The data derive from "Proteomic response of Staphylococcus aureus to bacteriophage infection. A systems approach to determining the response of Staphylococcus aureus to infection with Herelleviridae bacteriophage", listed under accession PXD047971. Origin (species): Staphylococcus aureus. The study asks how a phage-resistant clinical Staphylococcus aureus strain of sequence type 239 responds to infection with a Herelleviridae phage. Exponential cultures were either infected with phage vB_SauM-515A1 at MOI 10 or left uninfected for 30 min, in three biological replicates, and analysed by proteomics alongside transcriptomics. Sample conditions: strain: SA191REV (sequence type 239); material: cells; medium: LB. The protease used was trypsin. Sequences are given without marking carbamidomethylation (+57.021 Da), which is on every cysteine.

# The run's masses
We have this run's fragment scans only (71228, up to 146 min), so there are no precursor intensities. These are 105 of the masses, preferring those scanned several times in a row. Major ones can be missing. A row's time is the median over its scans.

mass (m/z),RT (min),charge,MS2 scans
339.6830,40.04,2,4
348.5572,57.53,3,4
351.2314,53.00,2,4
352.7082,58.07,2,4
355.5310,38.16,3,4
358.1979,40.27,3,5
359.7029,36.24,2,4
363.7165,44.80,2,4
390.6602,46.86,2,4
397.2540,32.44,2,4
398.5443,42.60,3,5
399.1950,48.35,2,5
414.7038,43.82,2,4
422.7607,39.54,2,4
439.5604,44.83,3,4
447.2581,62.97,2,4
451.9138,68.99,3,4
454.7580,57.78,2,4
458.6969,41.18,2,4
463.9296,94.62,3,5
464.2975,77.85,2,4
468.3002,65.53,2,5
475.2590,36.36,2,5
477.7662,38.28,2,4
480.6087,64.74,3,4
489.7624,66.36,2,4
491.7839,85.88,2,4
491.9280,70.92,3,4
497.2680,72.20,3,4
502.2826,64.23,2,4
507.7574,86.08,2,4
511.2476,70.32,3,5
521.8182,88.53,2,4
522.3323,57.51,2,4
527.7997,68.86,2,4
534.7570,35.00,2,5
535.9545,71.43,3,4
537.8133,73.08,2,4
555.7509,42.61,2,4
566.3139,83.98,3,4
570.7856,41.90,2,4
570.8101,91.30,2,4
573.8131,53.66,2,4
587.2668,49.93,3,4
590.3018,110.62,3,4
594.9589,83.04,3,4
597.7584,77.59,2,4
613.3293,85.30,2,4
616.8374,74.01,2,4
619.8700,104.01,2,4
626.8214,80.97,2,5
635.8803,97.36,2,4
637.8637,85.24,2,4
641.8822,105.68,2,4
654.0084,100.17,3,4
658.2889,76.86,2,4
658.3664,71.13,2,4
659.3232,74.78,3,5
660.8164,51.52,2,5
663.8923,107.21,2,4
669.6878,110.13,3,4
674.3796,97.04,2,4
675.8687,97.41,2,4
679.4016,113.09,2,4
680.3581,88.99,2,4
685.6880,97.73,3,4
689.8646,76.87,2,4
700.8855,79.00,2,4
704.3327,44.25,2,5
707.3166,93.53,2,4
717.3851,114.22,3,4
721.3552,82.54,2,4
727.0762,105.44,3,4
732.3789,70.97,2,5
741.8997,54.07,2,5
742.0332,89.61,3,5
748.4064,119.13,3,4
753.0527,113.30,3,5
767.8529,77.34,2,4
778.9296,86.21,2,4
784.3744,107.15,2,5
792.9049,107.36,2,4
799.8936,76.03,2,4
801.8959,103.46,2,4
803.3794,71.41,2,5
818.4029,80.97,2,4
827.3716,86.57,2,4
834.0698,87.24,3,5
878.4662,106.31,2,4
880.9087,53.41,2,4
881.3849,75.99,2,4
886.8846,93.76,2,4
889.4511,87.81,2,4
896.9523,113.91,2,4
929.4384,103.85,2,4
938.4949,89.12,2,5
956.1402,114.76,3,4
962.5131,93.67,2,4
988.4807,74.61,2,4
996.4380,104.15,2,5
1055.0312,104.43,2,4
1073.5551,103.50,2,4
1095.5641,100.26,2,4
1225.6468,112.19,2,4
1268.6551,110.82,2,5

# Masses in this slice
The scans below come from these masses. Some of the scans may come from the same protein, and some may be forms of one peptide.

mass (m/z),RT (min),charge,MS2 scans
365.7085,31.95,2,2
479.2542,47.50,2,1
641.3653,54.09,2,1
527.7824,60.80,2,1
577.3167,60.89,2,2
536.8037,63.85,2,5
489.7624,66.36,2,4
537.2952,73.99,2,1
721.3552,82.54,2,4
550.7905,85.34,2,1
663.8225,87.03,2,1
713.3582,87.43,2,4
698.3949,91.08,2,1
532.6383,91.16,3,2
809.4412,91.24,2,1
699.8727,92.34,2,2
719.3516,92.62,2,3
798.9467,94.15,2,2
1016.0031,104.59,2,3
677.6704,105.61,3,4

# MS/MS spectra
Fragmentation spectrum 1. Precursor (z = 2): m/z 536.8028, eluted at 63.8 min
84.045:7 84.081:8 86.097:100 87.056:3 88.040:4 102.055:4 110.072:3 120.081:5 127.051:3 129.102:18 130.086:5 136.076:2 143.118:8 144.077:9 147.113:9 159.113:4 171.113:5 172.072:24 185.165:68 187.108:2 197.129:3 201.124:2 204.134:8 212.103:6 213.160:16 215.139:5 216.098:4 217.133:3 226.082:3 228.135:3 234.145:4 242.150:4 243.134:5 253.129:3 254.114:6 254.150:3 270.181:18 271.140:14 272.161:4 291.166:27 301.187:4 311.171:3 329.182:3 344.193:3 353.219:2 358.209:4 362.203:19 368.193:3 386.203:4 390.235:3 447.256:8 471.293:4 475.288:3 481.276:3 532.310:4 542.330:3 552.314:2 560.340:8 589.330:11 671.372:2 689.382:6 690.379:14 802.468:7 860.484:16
Assignments:
147.113	y1 +K
234.145	y2 +S
291.166	y3 +G
390.235	y4 +V
447.256	y5 +G
560.340	y6 +L
689.382	y7 +E
802.468	y8 +I
172.072	b2 +NG
271.140	b3 +V
129.102	y1-H2O
130.086	y1-NH3
542.330	y6-H2O
272.161	y6-NH3 2+
671.372	y7-H2O
253.129	b3-H2O
254.114	b3-NH3
87.056	a1
144.077	a2
143.118	internal LG-CO
171.113	internal LG
215.139	internal IE-CO
243.134	internal IE
84.045	imm(E-H2O)
84.081	imm(K-NH3)
86.097	imm(L/I)
102.055	imm(E)
Potential peptides: {"NGVIELGVGSK": "very strong"}
Source protein: Large ribosomal subunit protein bL25 (rplY, Q99WA2)
Probably co-isolated: VIGLTGGIASGK (2+), giving y2 204.134, b2 213.160, b3 270.181, y4 362.203, y5 475.288, y6 532.310, y7 589.330, y8 690.379, y10 860.484

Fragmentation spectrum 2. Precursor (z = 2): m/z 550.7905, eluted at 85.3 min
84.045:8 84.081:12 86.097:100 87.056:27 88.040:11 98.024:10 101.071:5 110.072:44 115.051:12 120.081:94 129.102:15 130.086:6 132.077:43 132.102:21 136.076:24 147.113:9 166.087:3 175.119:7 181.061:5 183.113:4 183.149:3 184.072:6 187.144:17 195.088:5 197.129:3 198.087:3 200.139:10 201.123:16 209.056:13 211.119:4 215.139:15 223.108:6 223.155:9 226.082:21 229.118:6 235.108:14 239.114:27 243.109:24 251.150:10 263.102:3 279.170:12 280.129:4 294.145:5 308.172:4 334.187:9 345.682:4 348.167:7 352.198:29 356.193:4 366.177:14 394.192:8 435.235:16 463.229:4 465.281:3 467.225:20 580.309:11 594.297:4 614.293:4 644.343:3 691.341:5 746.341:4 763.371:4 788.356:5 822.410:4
Assignments:
132.102	y1 +L
279.170	y2 +F
644.343	y5 +HID
243.109	b2 +NQ
356.193	b3 +I
594.297	b5 +TH
822.410	b7 +ID
226.082	b2-NH3
345.682	b6-NH3 2+
87.056	a1
187.144	internal IT-CO
197.129	internal IT-H2O
201.123	internal ID-CO
211.119	internal TH-CO
215.139	internal IT
223.155	internal HI-CO
229.118	internal ID
235.108	internal DF-CO
239.114	internal TH
251.150	internal HI
263.102	internal DF
334.187	internal ITH-H2O
352.198	internal ITH
366.177	internal HID
465.281	internal ITHI
467.225	internal THID
84.045	imm(Q-NH3)
86.097	imm(L/I)
88.040	imm(D)
101.071	imm(Q)
110.072	imm(H)
120.081	imm(F)
Potential peptides: {"NQITHIDFL": "strong"}
Source protein: Large ribosomal subunit protein bL25 (rplY, Q99WA2)

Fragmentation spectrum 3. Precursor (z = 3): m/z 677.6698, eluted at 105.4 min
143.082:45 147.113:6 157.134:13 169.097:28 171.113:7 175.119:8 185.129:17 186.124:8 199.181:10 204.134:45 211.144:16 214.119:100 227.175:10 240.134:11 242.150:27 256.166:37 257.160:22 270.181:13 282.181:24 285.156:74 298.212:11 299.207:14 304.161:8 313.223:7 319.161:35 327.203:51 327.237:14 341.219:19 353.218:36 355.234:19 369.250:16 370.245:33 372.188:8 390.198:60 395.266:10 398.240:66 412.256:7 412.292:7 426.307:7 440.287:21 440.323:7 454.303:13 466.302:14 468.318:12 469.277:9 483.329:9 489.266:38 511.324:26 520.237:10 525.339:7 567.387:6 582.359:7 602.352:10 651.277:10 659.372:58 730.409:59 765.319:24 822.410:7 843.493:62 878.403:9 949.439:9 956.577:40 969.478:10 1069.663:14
Assignments:
175.119	y1 +R
304.161	y2 +E
520.237	y4 +SE
651.277	y5 +M
765.319	y6 +N
878.403	y7 +I
949.439	y8 +A
822.410	b7
969.478	b8 +F
Potential peptides: {"NQITHIDFLAINMSEER": "strong"}
Source protein: Large ribosomal subunit protein bL25 (rplY, Q99WA2)
Probably co-isolated: AAAALILAGLVADGK (2+), giving b2 143.082, y1 147.113, y2 204.134, b3 214.119, b4 285.156, y3 319.161, y4 390.198, b5 398.240, y5 489.266, b6 511.324, y6 602.352, y7 659.372, y8 730.409, y9 843.493, y10 956.577, y11 1069.663

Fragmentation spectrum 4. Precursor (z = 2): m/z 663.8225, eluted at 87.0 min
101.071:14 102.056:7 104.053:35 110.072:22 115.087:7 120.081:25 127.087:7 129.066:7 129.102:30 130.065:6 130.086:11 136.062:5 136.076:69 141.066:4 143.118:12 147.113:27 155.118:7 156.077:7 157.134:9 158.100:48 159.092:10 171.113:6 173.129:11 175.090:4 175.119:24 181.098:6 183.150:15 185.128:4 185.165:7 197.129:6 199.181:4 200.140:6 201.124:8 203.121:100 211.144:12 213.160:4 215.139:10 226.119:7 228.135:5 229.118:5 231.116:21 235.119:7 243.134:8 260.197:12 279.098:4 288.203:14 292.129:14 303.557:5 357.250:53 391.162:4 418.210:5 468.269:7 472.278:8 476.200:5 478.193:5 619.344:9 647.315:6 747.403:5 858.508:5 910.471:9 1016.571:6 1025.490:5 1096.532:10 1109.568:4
Assignments:
147.113	y1 +K
260.197	y2 +L
357.250	y3 +P
472.278	y4 +D
619.344	y5 +F
747.403	y6 +Q
910.471	y7 +Y
1025.490	y8 +D
1096.532	y9 +A
231.116	b2 +MV
129.102	y1-H2O
130.086	y1-NH3
203.121	a2
143.118	internal VA-CO
171.113	internal VA
183.150	internal PL-CO
211.144	internal PL
279.098	internal DY
292.129	internal YQ
391.162	internal QFD
478.193	internal ADYQ
101.071	imm(Q)
104.053	imm(M)
120.081	imm(F)
136.076	imm(Y)
Potential peptides: {"MVADYQFDPLK": "very strong"}
Source protein: Large ribosomal subunit protein bL25 (rplY, Q99WA2)

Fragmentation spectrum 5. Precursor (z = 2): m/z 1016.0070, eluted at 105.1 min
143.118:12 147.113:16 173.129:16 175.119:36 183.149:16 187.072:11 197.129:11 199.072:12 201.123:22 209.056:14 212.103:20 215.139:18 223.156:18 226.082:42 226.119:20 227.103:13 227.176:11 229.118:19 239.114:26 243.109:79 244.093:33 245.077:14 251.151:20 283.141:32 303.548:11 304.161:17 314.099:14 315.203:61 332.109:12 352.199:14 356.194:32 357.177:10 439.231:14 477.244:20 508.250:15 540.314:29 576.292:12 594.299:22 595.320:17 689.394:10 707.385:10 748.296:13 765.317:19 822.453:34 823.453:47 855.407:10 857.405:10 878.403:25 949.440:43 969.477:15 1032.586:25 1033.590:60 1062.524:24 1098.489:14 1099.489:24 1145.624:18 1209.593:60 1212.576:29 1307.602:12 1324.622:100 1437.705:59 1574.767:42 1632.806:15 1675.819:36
Same neutral mass as scan 3, in a different charge state and at about the same time. Recurring here: scan 3's b8, y1, y2, y6, y7 and y8.
Assignments:
175.119	y1 +R
304.161	y2 +E
765.317	y6
878.403	y7 +I
949.440	y8 +A
1062.524	y9 +L
1209.593	y10 +F
1324.622	y11 +D
1437.705	y12 +I
1574.767	y13 +H
1675.819	y14 +T
243.109	b2 +NQ
356.194	b3 +I
594.299	b5 +TH
707.385	b6 +I
969.477	b8 +DF
748.296	y6-NH3
1307.602	y11-NH3
226.082	b2-NH3
439.231	b4-H2O
576.292	b5-H2O
197.129	internal IT-H2O
201.123	internal ID-CO
215.139	internal IT
223.156	internal HI-CO
229.118	internal ID
239.114	internal TH
251.151	internal HI
352.199	internal ITH
Potential peptides: {"NQITHIDFLAINMSEER": "very strong"}
Source protein: Large ribosomal subunit protein bL25 (rplY, Q99WA2)

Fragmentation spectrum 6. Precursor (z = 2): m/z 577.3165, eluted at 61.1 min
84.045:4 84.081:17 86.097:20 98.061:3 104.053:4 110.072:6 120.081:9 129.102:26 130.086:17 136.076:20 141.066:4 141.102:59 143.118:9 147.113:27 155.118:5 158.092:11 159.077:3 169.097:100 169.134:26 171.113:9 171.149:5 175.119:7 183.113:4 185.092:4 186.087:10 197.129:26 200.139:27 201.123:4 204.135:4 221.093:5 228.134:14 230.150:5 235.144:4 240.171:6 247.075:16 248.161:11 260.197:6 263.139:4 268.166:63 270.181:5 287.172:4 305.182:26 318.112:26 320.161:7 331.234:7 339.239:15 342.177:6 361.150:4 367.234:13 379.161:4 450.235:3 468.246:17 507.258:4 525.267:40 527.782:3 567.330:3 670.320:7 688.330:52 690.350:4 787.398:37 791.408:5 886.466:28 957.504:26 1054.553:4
Assignments:
147.113	y1 +K
248.161	y2 +T
305.182	y3 +G
468.246	y4 +Y
525.267	y5 +G
263.139	y5 2+
688.330	y6 +Y
787.398	y7 +V
886.466	y8 +V
957.504	y9 +A
1054.553	y10 +P
527.782	y10 2+
197.129	b2 +VP
268.166	b3 +A
367.234	b4 +V
129.102	y1-H2O
130.086	y1-NH3
230.150	y2-H2O
287.172	y3-H2O
450.235	y4-H2O
507.258	y5-H2O
670.320	y6-H2O
169.134	a2
240.171	a3
339.239	a4
141.066	internal GT-H2O
141.102	internal PA-CO
143.118	internal AV-CO
159.077	internal GT
169.097	internal PA
171.113	internal AV
221.093	internal YG
270.181	internal AVV
320.161	internal VYG
379.161	internal GYGT
84.081	imm(K-NH3)
136.076	imm(Y)
Potential peptides: {"VPAVVYGYGTK": "very strong"}
Source protein: Large ribosomal subunit protein bL25 (rplY, Q99WA2)

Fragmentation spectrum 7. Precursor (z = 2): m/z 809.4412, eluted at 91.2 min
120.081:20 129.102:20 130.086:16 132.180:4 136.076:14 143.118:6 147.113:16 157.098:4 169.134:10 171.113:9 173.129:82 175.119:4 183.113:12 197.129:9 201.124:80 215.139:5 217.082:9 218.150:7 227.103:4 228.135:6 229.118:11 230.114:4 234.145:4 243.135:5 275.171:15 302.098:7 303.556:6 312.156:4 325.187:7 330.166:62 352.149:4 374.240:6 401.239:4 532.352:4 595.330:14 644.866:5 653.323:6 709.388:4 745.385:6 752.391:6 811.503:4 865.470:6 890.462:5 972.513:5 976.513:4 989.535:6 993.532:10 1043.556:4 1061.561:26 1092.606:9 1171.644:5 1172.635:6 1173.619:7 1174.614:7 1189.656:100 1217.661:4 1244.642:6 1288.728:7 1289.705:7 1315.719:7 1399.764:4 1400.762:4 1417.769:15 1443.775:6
Assignments:
147.113	y1 +K
218.150	y2 +A
275.171	y3 +G
374.240	y4 +V
653.323	y7 +GE(na)A
752.391	y8 +V
865.470	y9 +L
993.532	y10 +Q
1092.606	y11 +V
1189.656	y12 +P
595.330	y12 2+
1288.728	y13 +V
644.866	y13 2+
1417.769	y14 +E
709.388	y14 2+
201.124	b2 +TV
330.166	b3 +E
1173.619	b11
1244.642	b12 +A
129.102	y1-H2O
130.086	y1-NH3
976.513	y10-NH3
1171.644	y12-H2O
1172.635	y12-NH3
1399.764	y14-H2O
183.113	b2-H2O
312.156	b3-H2O
173.129	a2
143.118	internal AV-CO
157.098	internal VG
169.134	internal VP-CO
171.113	internal AV
197.129	internal VP
228.135	internal VQ
229.118	internal VE
325.187	internal PVQ
1174.614	b11 M+1
1400.762	y14-H2O M+1
Potential peptides: {"TVEVPVQLVGEAVGAK with a sodium ion in place of a proton (+21.982 Da); the site is not settled": "strong"}
Source protein: Large ribosomal subunit protein bL25 (rplY, Q99WA2)

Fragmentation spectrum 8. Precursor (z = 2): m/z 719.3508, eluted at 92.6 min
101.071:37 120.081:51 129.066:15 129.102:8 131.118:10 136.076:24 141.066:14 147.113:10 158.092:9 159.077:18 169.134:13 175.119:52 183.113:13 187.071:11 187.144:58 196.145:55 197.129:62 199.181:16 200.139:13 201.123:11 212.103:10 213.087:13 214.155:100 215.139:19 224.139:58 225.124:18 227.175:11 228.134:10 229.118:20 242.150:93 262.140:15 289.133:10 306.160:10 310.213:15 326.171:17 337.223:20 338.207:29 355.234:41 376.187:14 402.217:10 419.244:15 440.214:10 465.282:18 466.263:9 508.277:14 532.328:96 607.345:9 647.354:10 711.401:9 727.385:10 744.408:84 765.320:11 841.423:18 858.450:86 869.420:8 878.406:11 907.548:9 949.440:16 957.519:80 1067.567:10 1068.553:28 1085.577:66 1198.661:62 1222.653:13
Against scan 3, this peptide measures about 593.30 Da lighter. Recurring here: that scan's y1, y6, y7 and y8. Moved by the same mass: scan 3's b8 to 376.187 (b3 here).
Assignments:
175.119	y1 +R
765.320	y6
878.406	y7 +I
949.440	y8 +A
229.118	b2 +ID
376.187	b3 +F
158.092	y1-NH3
201.123	a2
120.081	imm(F)
Potential peptides: {"IDFLAINMSEER": "moderate"}
Source protein: Large ribosomal subunit protein bL25 (rplY, Q99WA2), if the peptide is right

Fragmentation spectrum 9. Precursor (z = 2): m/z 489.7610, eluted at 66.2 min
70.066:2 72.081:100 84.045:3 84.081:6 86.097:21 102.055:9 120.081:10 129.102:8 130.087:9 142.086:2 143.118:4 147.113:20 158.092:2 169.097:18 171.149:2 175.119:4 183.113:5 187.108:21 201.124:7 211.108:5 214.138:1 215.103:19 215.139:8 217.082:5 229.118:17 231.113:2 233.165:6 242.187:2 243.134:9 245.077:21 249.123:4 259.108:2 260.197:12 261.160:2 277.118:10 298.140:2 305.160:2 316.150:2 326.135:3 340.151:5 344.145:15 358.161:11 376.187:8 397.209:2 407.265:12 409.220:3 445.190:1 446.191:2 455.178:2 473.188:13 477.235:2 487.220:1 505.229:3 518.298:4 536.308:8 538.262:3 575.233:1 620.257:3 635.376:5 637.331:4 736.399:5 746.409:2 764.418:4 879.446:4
Assignments:
147.113	y1 +K
260.197	y2 +I
407.265	y3 +F
536.308	y4 +E
635.376	y5 +V
764.418	y6 +E
879.446	y7 +D
215.103	b2 +VD
344.145	b3 +E
129.102	y1-H2O
130.087	y1-NH3
242.187	y2-H2O
518.298	y4-H2O
746.409	y6-H2O
326.135	b3-H2O
187.108	a2
316.150	a3
201.124	internal EV-CO
211.108	internal EV-H2O
217.082	internal DE-CO
229.118	internal EV
233.165	internal FI-CO
245.077	internal DE
249.123	internal EF-CO
259.108	internal EF-H2O
261.160	internal FI
277.118	internal EF
340.151	internal EVE-H2O
358.161	internal EVE
376.187	internal VEF
473.188	internal DEVE
505.229	internal EVEF
72.081	imm(V)
84.045	imm(E-H2O)
84.081	imm(K-NH3)
86.097	imm(L/I)
102.055	imm(E)
120.081	imm(F)
Potential peptides: {"VDEVEFIK": "very strong"}
Source protein: Large ribosomal subunit protein bL25 (rplY, Q99WA2)

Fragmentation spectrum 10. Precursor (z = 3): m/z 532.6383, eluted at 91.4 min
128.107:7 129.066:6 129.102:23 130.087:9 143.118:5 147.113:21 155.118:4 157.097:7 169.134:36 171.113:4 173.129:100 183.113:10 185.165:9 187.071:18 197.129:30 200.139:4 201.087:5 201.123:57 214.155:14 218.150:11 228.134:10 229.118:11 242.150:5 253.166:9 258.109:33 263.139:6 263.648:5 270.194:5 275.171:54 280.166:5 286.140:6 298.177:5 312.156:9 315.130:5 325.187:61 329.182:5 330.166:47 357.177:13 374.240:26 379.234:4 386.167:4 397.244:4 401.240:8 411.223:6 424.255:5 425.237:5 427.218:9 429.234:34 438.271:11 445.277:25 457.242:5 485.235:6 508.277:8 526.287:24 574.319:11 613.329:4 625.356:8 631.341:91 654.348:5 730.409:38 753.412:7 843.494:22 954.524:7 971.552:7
Against scan 7, this peptide measures about 21.97 Da lighter. Shared peaks include scan 7's b2, b3, y1, y2, y3 and y4. Moved by the same mass: scan 7's y7 to 631.341, y8 to 730.409, y9 to 843.494, y10 to 971.552.
Assignments:
147.113	y1 +K
218.150	y2 +A
275.171	y3 +G
374.240	y4 +V
445.277	y5 +A
574.319	y6 +E
631.341	y7 +G
730.409	y8 +V
843.494	y9 +L
971.552	y10 +Q
201.123	b2 +TV
330.166	b3 +E
429.234	b4 +V
526.287	b5 +P
625.356	b6 +V
753.412	b7 +Q
129.102	y1-H2O
130.087	y1-NH3
200.139	y2-H2O
613.329	y7-H2O
954.524	y10-NH3
183.113	b2-H2O
312.156	b3-H2O
411.223	b4-H2O
508.277	b5-H2O
173.129	a2
401.240	a4
129.066	internal GA
143.118	internal AV-CO
157.097	internal VG
169.134	internal VP-CO
171.113	internal AV
187.071	internal GE
197.129	internal VP
201.087	internal EA
214.155	internal QL-CO
228.134	internal VQ
229.118	internal VE
242.150	internal QL
258.109	internal GEA
286.140	internal VGE
325.187	internal PVQ
357.177	internal VGEA
424.255	internal VPVQ
425.237	internal VEVP
438.271	internal PVQL
Potential peptides: {"TVEVPVQLVGEAVGAK": "very strong"}
Source protein: Large ribosomal subunit protein bL25 (rplY, Q99WA2)

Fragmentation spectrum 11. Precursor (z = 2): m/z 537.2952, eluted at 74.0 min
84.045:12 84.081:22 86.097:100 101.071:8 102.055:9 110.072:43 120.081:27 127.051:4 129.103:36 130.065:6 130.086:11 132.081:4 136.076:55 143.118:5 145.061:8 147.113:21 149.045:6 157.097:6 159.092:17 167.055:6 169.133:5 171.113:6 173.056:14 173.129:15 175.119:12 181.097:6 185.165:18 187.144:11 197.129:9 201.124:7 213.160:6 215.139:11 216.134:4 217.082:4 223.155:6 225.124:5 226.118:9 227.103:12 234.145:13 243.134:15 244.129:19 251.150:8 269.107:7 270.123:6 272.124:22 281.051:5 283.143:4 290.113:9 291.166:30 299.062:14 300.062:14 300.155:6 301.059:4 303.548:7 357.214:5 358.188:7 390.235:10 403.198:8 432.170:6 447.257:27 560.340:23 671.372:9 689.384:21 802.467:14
Relative to scan 1, this peptide measures about 0.98 Da heavier. Shared peaks include scan 1's y1, y2, y3, y4, y5, y6, y7 and y8. Shifted by that mass: scan 1's b2 to 173.056, b3 to 272.124.
Assignments:
147.113	y1 +K
234.145	y2 +S
291.166	y3 +G
390.235	y4 +V
447.257	y5 +G
560.340	y6 +L
689.384	y7 +E
802.467	y8 +I
173.056	b2 +N(deam)G
272.124	b3 +V
129.103	y1-H2O
130.086	y1-NH3
216.134	y2-H2O
671.372	y7-H2O
145.061	a2
244.129	a3
300.155	internal ELG
84.045	imm(E-H2O)
84.081	imm(K-NH3)
86.097	imm(L/I)
102.055	imm(E)
Potential peptides: {"N(deam)GVIELGVGSK": "very strong"}
Source protein: Large ribosomal subunit protein bL25 (rplY, Q99WA2)

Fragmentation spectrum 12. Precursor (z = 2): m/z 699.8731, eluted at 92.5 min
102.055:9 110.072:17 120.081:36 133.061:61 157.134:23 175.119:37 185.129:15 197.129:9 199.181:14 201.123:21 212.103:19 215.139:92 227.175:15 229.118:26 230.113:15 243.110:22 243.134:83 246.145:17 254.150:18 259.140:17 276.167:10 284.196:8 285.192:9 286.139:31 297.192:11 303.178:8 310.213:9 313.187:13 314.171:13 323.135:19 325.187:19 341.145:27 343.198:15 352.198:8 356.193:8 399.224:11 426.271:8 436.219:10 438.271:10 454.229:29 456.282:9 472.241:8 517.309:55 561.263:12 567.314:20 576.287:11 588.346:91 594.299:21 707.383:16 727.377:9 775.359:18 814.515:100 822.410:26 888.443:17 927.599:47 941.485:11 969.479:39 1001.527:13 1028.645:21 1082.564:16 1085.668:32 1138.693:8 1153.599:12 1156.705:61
Compared with scan 2, this peptide measures about 298.17 Da heavier. Shared peaks include that scan's b2, b3, b5 and b7.
Assignments:
133.061	y1 +N
246.145	y2 +I
243.110	b2 +NQ
356.193	b3 +I
594.299	b5 +TH
707.383	b6 +I
822.410	b7 +D
969.479	b8 +F
1082.564	b9 +L
1153.599	b10 +A
229.118	y2-NH3
576.287	b5-H2O
941.485	a8
325.187	internal QIT-H2O
343.198	internal QIT
352.198	internal ITH
110.072	imm(H)
120.081	imm(F)
Potential peptides: {"NQITHIDFLAIN": "strong"}
Source protein: Large ribosomal subunit protein bL25 (rplY, Q99WA2)

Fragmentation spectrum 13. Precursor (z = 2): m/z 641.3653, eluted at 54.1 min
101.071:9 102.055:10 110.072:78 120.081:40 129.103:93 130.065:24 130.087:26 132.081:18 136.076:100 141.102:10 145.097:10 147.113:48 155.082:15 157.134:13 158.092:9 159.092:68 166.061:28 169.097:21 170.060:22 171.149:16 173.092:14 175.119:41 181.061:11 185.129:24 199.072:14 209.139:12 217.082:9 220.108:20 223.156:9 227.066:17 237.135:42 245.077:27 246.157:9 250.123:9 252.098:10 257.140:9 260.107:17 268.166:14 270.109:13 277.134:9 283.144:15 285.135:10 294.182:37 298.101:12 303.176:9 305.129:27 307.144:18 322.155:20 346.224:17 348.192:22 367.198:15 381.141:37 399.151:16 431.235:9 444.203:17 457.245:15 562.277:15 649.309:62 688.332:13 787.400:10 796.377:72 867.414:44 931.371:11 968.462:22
Relative to scan 6, the neutral mass is about 128.10 Da heavier. Shared peaks include scan 6's y1, y6 and y7.
Assignments:
147.113	y1 +K
688.332	y6
787.400	y7 +V
129.103	y1-H2O
130.087	y1-NH3
136.076	imm(Y)
Potential peptides: {"KVPAVVYGYGTK": "weak"}
Source protein: Large ribosomal subunit protein bL25 (rplY, Q99WA2), if the peptide is right

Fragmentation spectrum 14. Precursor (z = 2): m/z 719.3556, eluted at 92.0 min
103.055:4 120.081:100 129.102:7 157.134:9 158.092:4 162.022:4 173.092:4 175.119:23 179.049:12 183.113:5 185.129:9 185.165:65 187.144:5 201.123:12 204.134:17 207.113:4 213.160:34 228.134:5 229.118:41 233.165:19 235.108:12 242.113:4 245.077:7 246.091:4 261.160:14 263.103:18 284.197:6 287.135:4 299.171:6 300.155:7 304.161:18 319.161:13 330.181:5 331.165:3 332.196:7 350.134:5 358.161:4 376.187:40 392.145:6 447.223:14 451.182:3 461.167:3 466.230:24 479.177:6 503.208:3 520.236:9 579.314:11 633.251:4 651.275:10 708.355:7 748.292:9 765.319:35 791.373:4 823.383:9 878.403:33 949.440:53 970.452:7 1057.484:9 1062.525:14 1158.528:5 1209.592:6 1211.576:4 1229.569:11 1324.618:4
Relative to scan 3, this peptide measures about 593.29 Da lighter. The peaks in common include that scan's y1, y2, y4, y5, y6, y7 and y8. Shifted by that mass: scan 3's b7 to 229.118 (b2 here), b8 to 376.187 (b3 here).
Assignments:
175.119	y1 +R
304.161	y2 +E
520.236	y4 +SE
651.275	y5 +M
765.319	y6 +N
878.403	y7 +I
949.440	y8 +A
1062.525	y9 +L
1209.592	y10 +F
1324.618	y11 +D
229.118	b2 +ID
376.187	b3 +F
158.092	y1-NH3
287.135	y2-NH3
503.208	y4-NH3
748.292	y6-NH3
201.123	a2
157.134	internal LA-CO
185.129	internal LA
228.134	internal IN
233.165	internal FL-CO
235.108	internal DF-CO
246.091	internal NM
261.160	internal FL
263.103	internal DF
299.171	internal AIN
332.196	internal FLA
447.223	internal DFLA
120.081	imm(F)
Potential peptides: {"IDFLAINMSEER": "very strong"}
Source protein: Large ribosomal subunit protein bL25 (rplY, Q99WA2)

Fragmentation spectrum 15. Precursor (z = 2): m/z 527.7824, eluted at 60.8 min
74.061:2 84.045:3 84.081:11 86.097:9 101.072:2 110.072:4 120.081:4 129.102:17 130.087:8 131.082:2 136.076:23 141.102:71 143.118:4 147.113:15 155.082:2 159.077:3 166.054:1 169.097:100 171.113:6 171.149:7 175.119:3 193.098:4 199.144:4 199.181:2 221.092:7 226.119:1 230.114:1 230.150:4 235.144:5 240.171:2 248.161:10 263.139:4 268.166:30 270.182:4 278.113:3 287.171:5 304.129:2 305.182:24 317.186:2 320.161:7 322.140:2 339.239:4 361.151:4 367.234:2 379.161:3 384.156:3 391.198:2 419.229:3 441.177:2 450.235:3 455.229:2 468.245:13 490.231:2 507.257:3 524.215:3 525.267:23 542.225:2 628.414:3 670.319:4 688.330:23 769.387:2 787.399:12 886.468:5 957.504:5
Relative to scan 6, the neutral mass is about 99.07 Da lighter. Recurring here: that scan's y3, y4, y5, y5 2+, y6, y7, y8 and y9. Moved by the same mass: scan 6's b3 to 169.097 (b2 here), b4 to 268.166 (b3 here).
Assignments:
147.113	y1 +K
248.161	y2 +T
305.182	y3 +G
468.245	y4 +Y
525.267	y5 +G
263.139	y5 2+
688.330	y6 +Y
787.399	y7 +V
886.468	y8 +V
957.504	y9 +A
169.097	b2 +PA
268.166	b3 +V
367.234	b4 +V
129.102	y1-H2O
130.087	y1-NH3
230.150	y2-H2O
287.171	y3-H2O
450.235	y4-H2O
507.257	y5-H2O
670.319	y6-H2O
769.387	y7-H2O
141.102	a2
240.171	a3
339.239	a4
131.082	internal GT-CO
143.118	internal AV-CO
159.077	internal GT
171.113	internal AV
171.149	internal VV-CO
193.098	internal YG-CO
199.144	internal VV
221.092	internal YG
270.182	internal AVV
278.113	internal GYG
304.129	internal YGT-H2O
320.161	internal VYG
322.140	internal YGT
379.161	internal GYGT
384.156	internal YGY
419.229	internal VVYG
441.177	internal YGYG
74.061	imm(T)
84.081	imm(K-NH3)
136.076	imm(Y)
Potential peptides: {"PAVVYGYGTK": "very strong"}
Source protein: Large ribosomal subunit protein bL25 (rplY, Q99WA2)

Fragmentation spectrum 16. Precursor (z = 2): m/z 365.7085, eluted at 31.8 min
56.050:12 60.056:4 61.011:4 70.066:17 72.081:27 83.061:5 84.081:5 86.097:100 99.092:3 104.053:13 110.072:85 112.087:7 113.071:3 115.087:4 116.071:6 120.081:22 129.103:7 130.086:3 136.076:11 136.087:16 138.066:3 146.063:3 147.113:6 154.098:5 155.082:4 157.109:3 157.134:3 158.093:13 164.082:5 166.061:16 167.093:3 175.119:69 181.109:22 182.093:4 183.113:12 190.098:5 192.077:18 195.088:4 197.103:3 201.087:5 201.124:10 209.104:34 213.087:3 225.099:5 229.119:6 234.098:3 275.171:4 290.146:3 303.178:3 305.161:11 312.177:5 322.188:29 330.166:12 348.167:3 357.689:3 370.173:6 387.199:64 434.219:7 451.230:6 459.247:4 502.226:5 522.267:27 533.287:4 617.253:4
Assignments: none
Potential peptides: unassigned

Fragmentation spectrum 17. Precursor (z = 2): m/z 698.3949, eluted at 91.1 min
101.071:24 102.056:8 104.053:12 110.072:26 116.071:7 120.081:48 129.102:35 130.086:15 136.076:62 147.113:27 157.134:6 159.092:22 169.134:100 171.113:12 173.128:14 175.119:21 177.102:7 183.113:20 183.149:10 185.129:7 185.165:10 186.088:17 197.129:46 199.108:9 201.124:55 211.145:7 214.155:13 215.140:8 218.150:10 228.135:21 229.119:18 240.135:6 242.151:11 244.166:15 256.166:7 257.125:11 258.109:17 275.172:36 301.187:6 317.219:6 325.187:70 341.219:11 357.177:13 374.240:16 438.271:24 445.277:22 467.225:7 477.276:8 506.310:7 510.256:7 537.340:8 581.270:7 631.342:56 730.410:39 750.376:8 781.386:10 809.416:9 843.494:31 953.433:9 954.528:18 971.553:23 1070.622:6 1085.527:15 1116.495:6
Compared with scan 10, this peptide measures about 200.12 Da lighter. The peaks in common include scan 10's y2, y3, y4, y5, y7, y8, y9 and y10. Shifted by that mass: scan 10's b4 to 229.119 (b2 here).
Assignments:
147.113	y1 +K
218.150	y2 +A
275.172	y3 +G
374.240	y4 +V
445.277	y5 +A
631.342	y7 +GE
730.410	y8 +V
843.494	y9 +L
971.553	y10 +Q
1070.622	y11 +V
229.119	b2 +EV
129.102	y1-H2O
130.086	y1-NH3
954.528	y10-NH3
477.276	y10-H2O 2+
102.056	a1
201.124	a2
228.135	internal AVG
258.109	internal GEA
325.187	internal PVQ
341.219	internal VQL
357.177	internal VGEA
438.271	internal PVQL
537.340	internal PVQLV
101.071	imm(Q)
Potential peptides: {"EVPVQLVGEAVGAK": "very strong"}
Source protein: Large ribosomal subunit protein bL25 (rplY, Q99WA2)

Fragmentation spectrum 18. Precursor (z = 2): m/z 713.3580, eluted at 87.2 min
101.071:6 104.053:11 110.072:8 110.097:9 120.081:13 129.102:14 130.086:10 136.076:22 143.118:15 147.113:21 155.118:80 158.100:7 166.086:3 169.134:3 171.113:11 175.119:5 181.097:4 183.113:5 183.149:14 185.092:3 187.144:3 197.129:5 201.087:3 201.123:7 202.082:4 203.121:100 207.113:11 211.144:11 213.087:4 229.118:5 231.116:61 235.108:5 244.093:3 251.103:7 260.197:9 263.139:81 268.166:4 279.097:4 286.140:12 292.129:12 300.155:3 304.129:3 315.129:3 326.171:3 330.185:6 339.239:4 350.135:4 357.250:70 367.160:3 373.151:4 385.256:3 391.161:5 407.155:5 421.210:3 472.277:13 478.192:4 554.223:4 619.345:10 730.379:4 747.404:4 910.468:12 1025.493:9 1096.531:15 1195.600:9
Compared with scan 4, this peptide measures about 99.07 Da heavier. Shared peaks include that scan's y2, y3, y4, y5, y6, y7, y8 and y9. Moved by the same mass: scan 4's b2 to 330.185 (b3 here).
Assignments:
147.113	y1 +K
260.197	y2 +L
357.250	y3 +P
472.277	y4 +D
619.345	y5 +F
747.404	y6 +Q
910.468	y7 +Y
1025.493	y8 +D
1096.531	y9 +A
1195.600	y10 +V
231.116	b2 +VM
330.185	b3 +V
129.102	y1-H2O
130.086	y1-NH3
339.239	y3-H2O
730.379	y6-NH3
203.121	a2
143.118	internal VA-CO
171.113	internal VA
183.149	internal PL-CO
185.092	internal DP-CO
211.144	internal PL
213.087	internal DP
251.103	internal DY-CO
279.097	internal DY
286.140	internal VAD
292.129	internal YQ
326.171	internal DPL
350.135	internal ADY
391.161	internal QFD
407.155	internal DYQ
478.192	internal ADYQ
554.223	internal DYQF
101.071	imm(Q)
104.053	imm(M)
120.081	imm(F)
136.076	imm(Y)
Potential peptides: {"VMVADYQFDPLK": "very strong"}
Source protein: Large ribosomal subunit protein bL25 (rplY, Q99WA2)

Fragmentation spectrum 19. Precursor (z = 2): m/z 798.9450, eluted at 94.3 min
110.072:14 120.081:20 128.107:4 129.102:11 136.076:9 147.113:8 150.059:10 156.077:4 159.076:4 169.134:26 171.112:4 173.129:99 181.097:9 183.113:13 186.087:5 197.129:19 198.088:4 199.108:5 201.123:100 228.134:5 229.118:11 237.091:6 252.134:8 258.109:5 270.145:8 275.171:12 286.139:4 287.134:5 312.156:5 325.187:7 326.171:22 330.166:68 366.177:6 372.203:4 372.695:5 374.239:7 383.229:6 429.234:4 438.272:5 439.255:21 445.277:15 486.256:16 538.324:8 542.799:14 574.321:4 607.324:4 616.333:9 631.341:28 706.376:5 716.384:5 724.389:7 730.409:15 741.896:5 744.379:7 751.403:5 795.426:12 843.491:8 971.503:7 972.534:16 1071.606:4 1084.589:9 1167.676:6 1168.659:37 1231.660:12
Relative to scan 10, the neutral mass is about 0.98 Da heavier. The peaks in common include scan 10's y1, y3, y4, y5, y6, y7, y8 and y9. Moved by the same mass: scan 10's y10 to 972.534.
Assignments:
147.113	y1 +K
275.171	y3 +GA
374.239	y4 +V
445.277	y5 +A
574.321	y6 +E
631.341	y7 +G
730.409	y8 +V
843.491	y9 +L
972.534	y10 +Q(deam)
1071.606	y11 +V
1168.659	y12 +P
201.123	b2 +TV
330.166	b3 +E
429.234	b4 +V
129.102	y1-H2O
183.113	b2-H2O
312.156	b3-H2O
173.129	a2
169.134	internal VP-CO
171.112	internal AV
197.129	internal VP
228.134	internal AVG
229.118	internal VE
258.109	internal GEA
286.139	internal VGE
326.171	internal EVP
439.255	internal PVQ(deam)L
538.324	internal PVQ(deam)LV
Potential peptides: {"TVEVPVQ(deam)LVGEAVGAK": "very strong"}
Source protein: Large ribosomal subunit protein bL25 (rplY, Q99WA2)

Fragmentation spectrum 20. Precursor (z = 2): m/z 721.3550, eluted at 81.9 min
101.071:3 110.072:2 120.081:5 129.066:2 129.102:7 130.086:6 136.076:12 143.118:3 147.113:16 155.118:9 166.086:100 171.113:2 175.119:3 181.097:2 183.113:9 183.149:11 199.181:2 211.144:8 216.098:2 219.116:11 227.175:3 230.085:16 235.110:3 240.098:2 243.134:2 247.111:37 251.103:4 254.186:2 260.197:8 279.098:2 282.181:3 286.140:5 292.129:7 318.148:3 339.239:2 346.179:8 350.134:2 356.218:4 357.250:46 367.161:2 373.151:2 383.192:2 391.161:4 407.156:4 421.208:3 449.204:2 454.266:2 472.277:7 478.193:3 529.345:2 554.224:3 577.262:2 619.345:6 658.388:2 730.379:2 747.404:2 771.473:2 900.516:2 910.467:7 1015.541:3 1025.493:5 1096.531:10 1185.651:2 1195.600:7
Against scan 18, the neutral mass is about 15.99 Da heavier. The peaks in common include scan 18's y3, y4, y5, y6, y7, y8, y9 and y10. Shifted by that mass: scan 18's b2 to 247.111, b3 to 346.179.
Assignments:
147.113	y1 +K
260.197	y2 +L
357.250	y3 +P
472.277	y4 +D
619.345	y5 +F
747.404	y6 +Q
910.467	y7 +Y
1025.493	y8 +D
1096.531	y9 +A
1195.600	y10 +V
247.111	b2 +VM(ox)
346.179	b3 +V
129.102	y1-H2O
130.086	y1-NH3
339.239	y3-H2O
454.266	y4-H2O
730.379	y6-NH3
183.113	b2-CH4SO
282.181	b3-CH4SO
219.116	a2
143.118	internal VA-CO
171.113	internal VA
183.149	internal PL-CO
211.144	internal PL
251.103	internal DY-CO
279.098	internal DY
286.140	internal VAD
292.129	internal YQ
318.148	internal M(ox)VA
350.134	internal ADY
391.161	internal QFD
407.156	internal DYQ
449.204	internal VADY
478.193	internal ADYQ
554.224	internal DYQF
101.071	imm(Q)
120.081	imm(F)
136.076	imm(Y)
Potential peptides: {"VM(ox)VADYQFDPLK": "very strong"}
Source protein: Large ribosomal subunit protein bL25 (rplY, Q99WA2)

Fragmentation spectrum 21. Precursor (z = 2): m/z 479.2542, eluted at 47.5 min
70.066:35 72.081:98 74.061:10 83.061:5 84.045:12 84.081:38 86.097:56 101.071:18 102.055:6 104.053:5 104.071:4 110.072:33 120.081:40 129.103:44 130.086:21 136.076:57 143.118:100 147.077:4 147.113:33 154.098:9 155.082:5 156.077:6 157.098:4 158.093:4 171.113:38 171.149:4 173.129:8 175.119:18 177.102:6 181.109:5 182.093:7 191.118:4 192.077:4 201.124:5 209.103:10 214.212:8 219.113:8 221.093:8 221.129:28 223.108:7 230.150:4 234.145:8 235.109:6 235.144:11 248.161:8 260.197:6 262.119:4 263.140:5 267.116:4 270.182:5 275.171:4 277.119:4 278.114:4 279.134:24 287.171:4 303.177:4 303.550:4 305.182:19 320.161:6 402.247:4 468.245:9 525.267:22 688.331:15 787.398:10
Against scan 15, the neutral mass is about 97.06 Da lighter. The peaks in common include that scan's y1, y2, y3, y4, y5, y5 2+, y6 and y7. Shifted by that mass: scan 15's b3 to 171.113 (b2 here), b4 to 270.182 (b3 here).
Assignments:
147.113	y1 +K
248.161	y2 +T
305.182	y3 +G
468.245	y4 +Y
525.267	y5 +G
263.140	y5 2+
688.331	y6 +Y
787.398	y7 +V
171.113	b2 +AV
270.182	b3 +V
129.103	y1-H2O
130.086	y1-NH3
230.150	y2-H2O
287.171	y3-H2O
143.118	a2
221.093	internal YG
278.114	internal GYG
320.161	internal VYG
72.081	imm(V)
74.061	imm(T)
84.081	imm(K-NH3)
136.076	imm(Y)
Potential peptides: {"AVVYGYGTK": "very strong"}
Source protein: Large ribosomal subunit protein bL25 (rplY, Q99WA2)

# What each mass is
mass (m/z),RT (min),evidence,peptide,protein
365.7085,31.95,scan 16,unknown,-
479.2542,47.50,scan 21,AVVYGYGTK,rplY
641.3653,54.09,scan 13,KVPAVVYGYGTK (uncertain),"rplY, if the peptide is right"
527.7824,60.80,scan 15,PAVVYGYGTK,rplY
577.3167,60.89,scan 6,VPAVVYGYGTK,rplY
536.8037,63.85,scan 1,NGVIELGVGSK,rplY
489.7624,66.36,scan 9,VDEVEFIK,rplY
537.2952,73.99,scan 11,N(deam)GVIELGVGSK,rplY
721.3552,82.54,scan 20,VM(ox)VADYQFDPLK,rplY
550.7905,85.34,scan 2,NQITHIDFL,rplY
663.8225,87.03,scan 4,MVADYQFDPLK,rplY
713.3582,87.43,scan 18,VMVADYQFDPLK,rplY
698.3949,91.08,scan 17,EVPVQLVGEAVGAK,rplY
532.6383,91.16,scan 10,TVEVPVQLVGEAVGAK,rplY
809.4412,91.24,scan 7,TVEVPVQLVGEAVGAK with a sodium ion in place of a proton (+21.982 Da); the site is not settled,rplY
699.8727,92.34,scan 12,NQITHIDFLAIN,rplY
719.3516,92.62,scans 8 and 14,IDFLAINMSEER,rplY
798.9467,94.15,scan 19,TVEVPVQ(deam)LVGEAVGAK,rplY
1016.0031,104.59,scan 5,NQITHIDFLAINMSEER,rplY
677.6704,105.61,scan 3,NQITHIDFLAINMSEER,rplY

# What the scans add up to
- Scans 1, 2, 3, 4, 5, 6, 7, 9, 10, 11, 12, 14, 15, 17, 18, 19, 20 and 21: 13 peptides of Large ribosomal subunit protein bL25 (rplY, Q99WA2). These scans cover residues 27-37, 43-50, 58-68 and 72-116 of its 217 residues. Scans 8 and 13 may belong here too.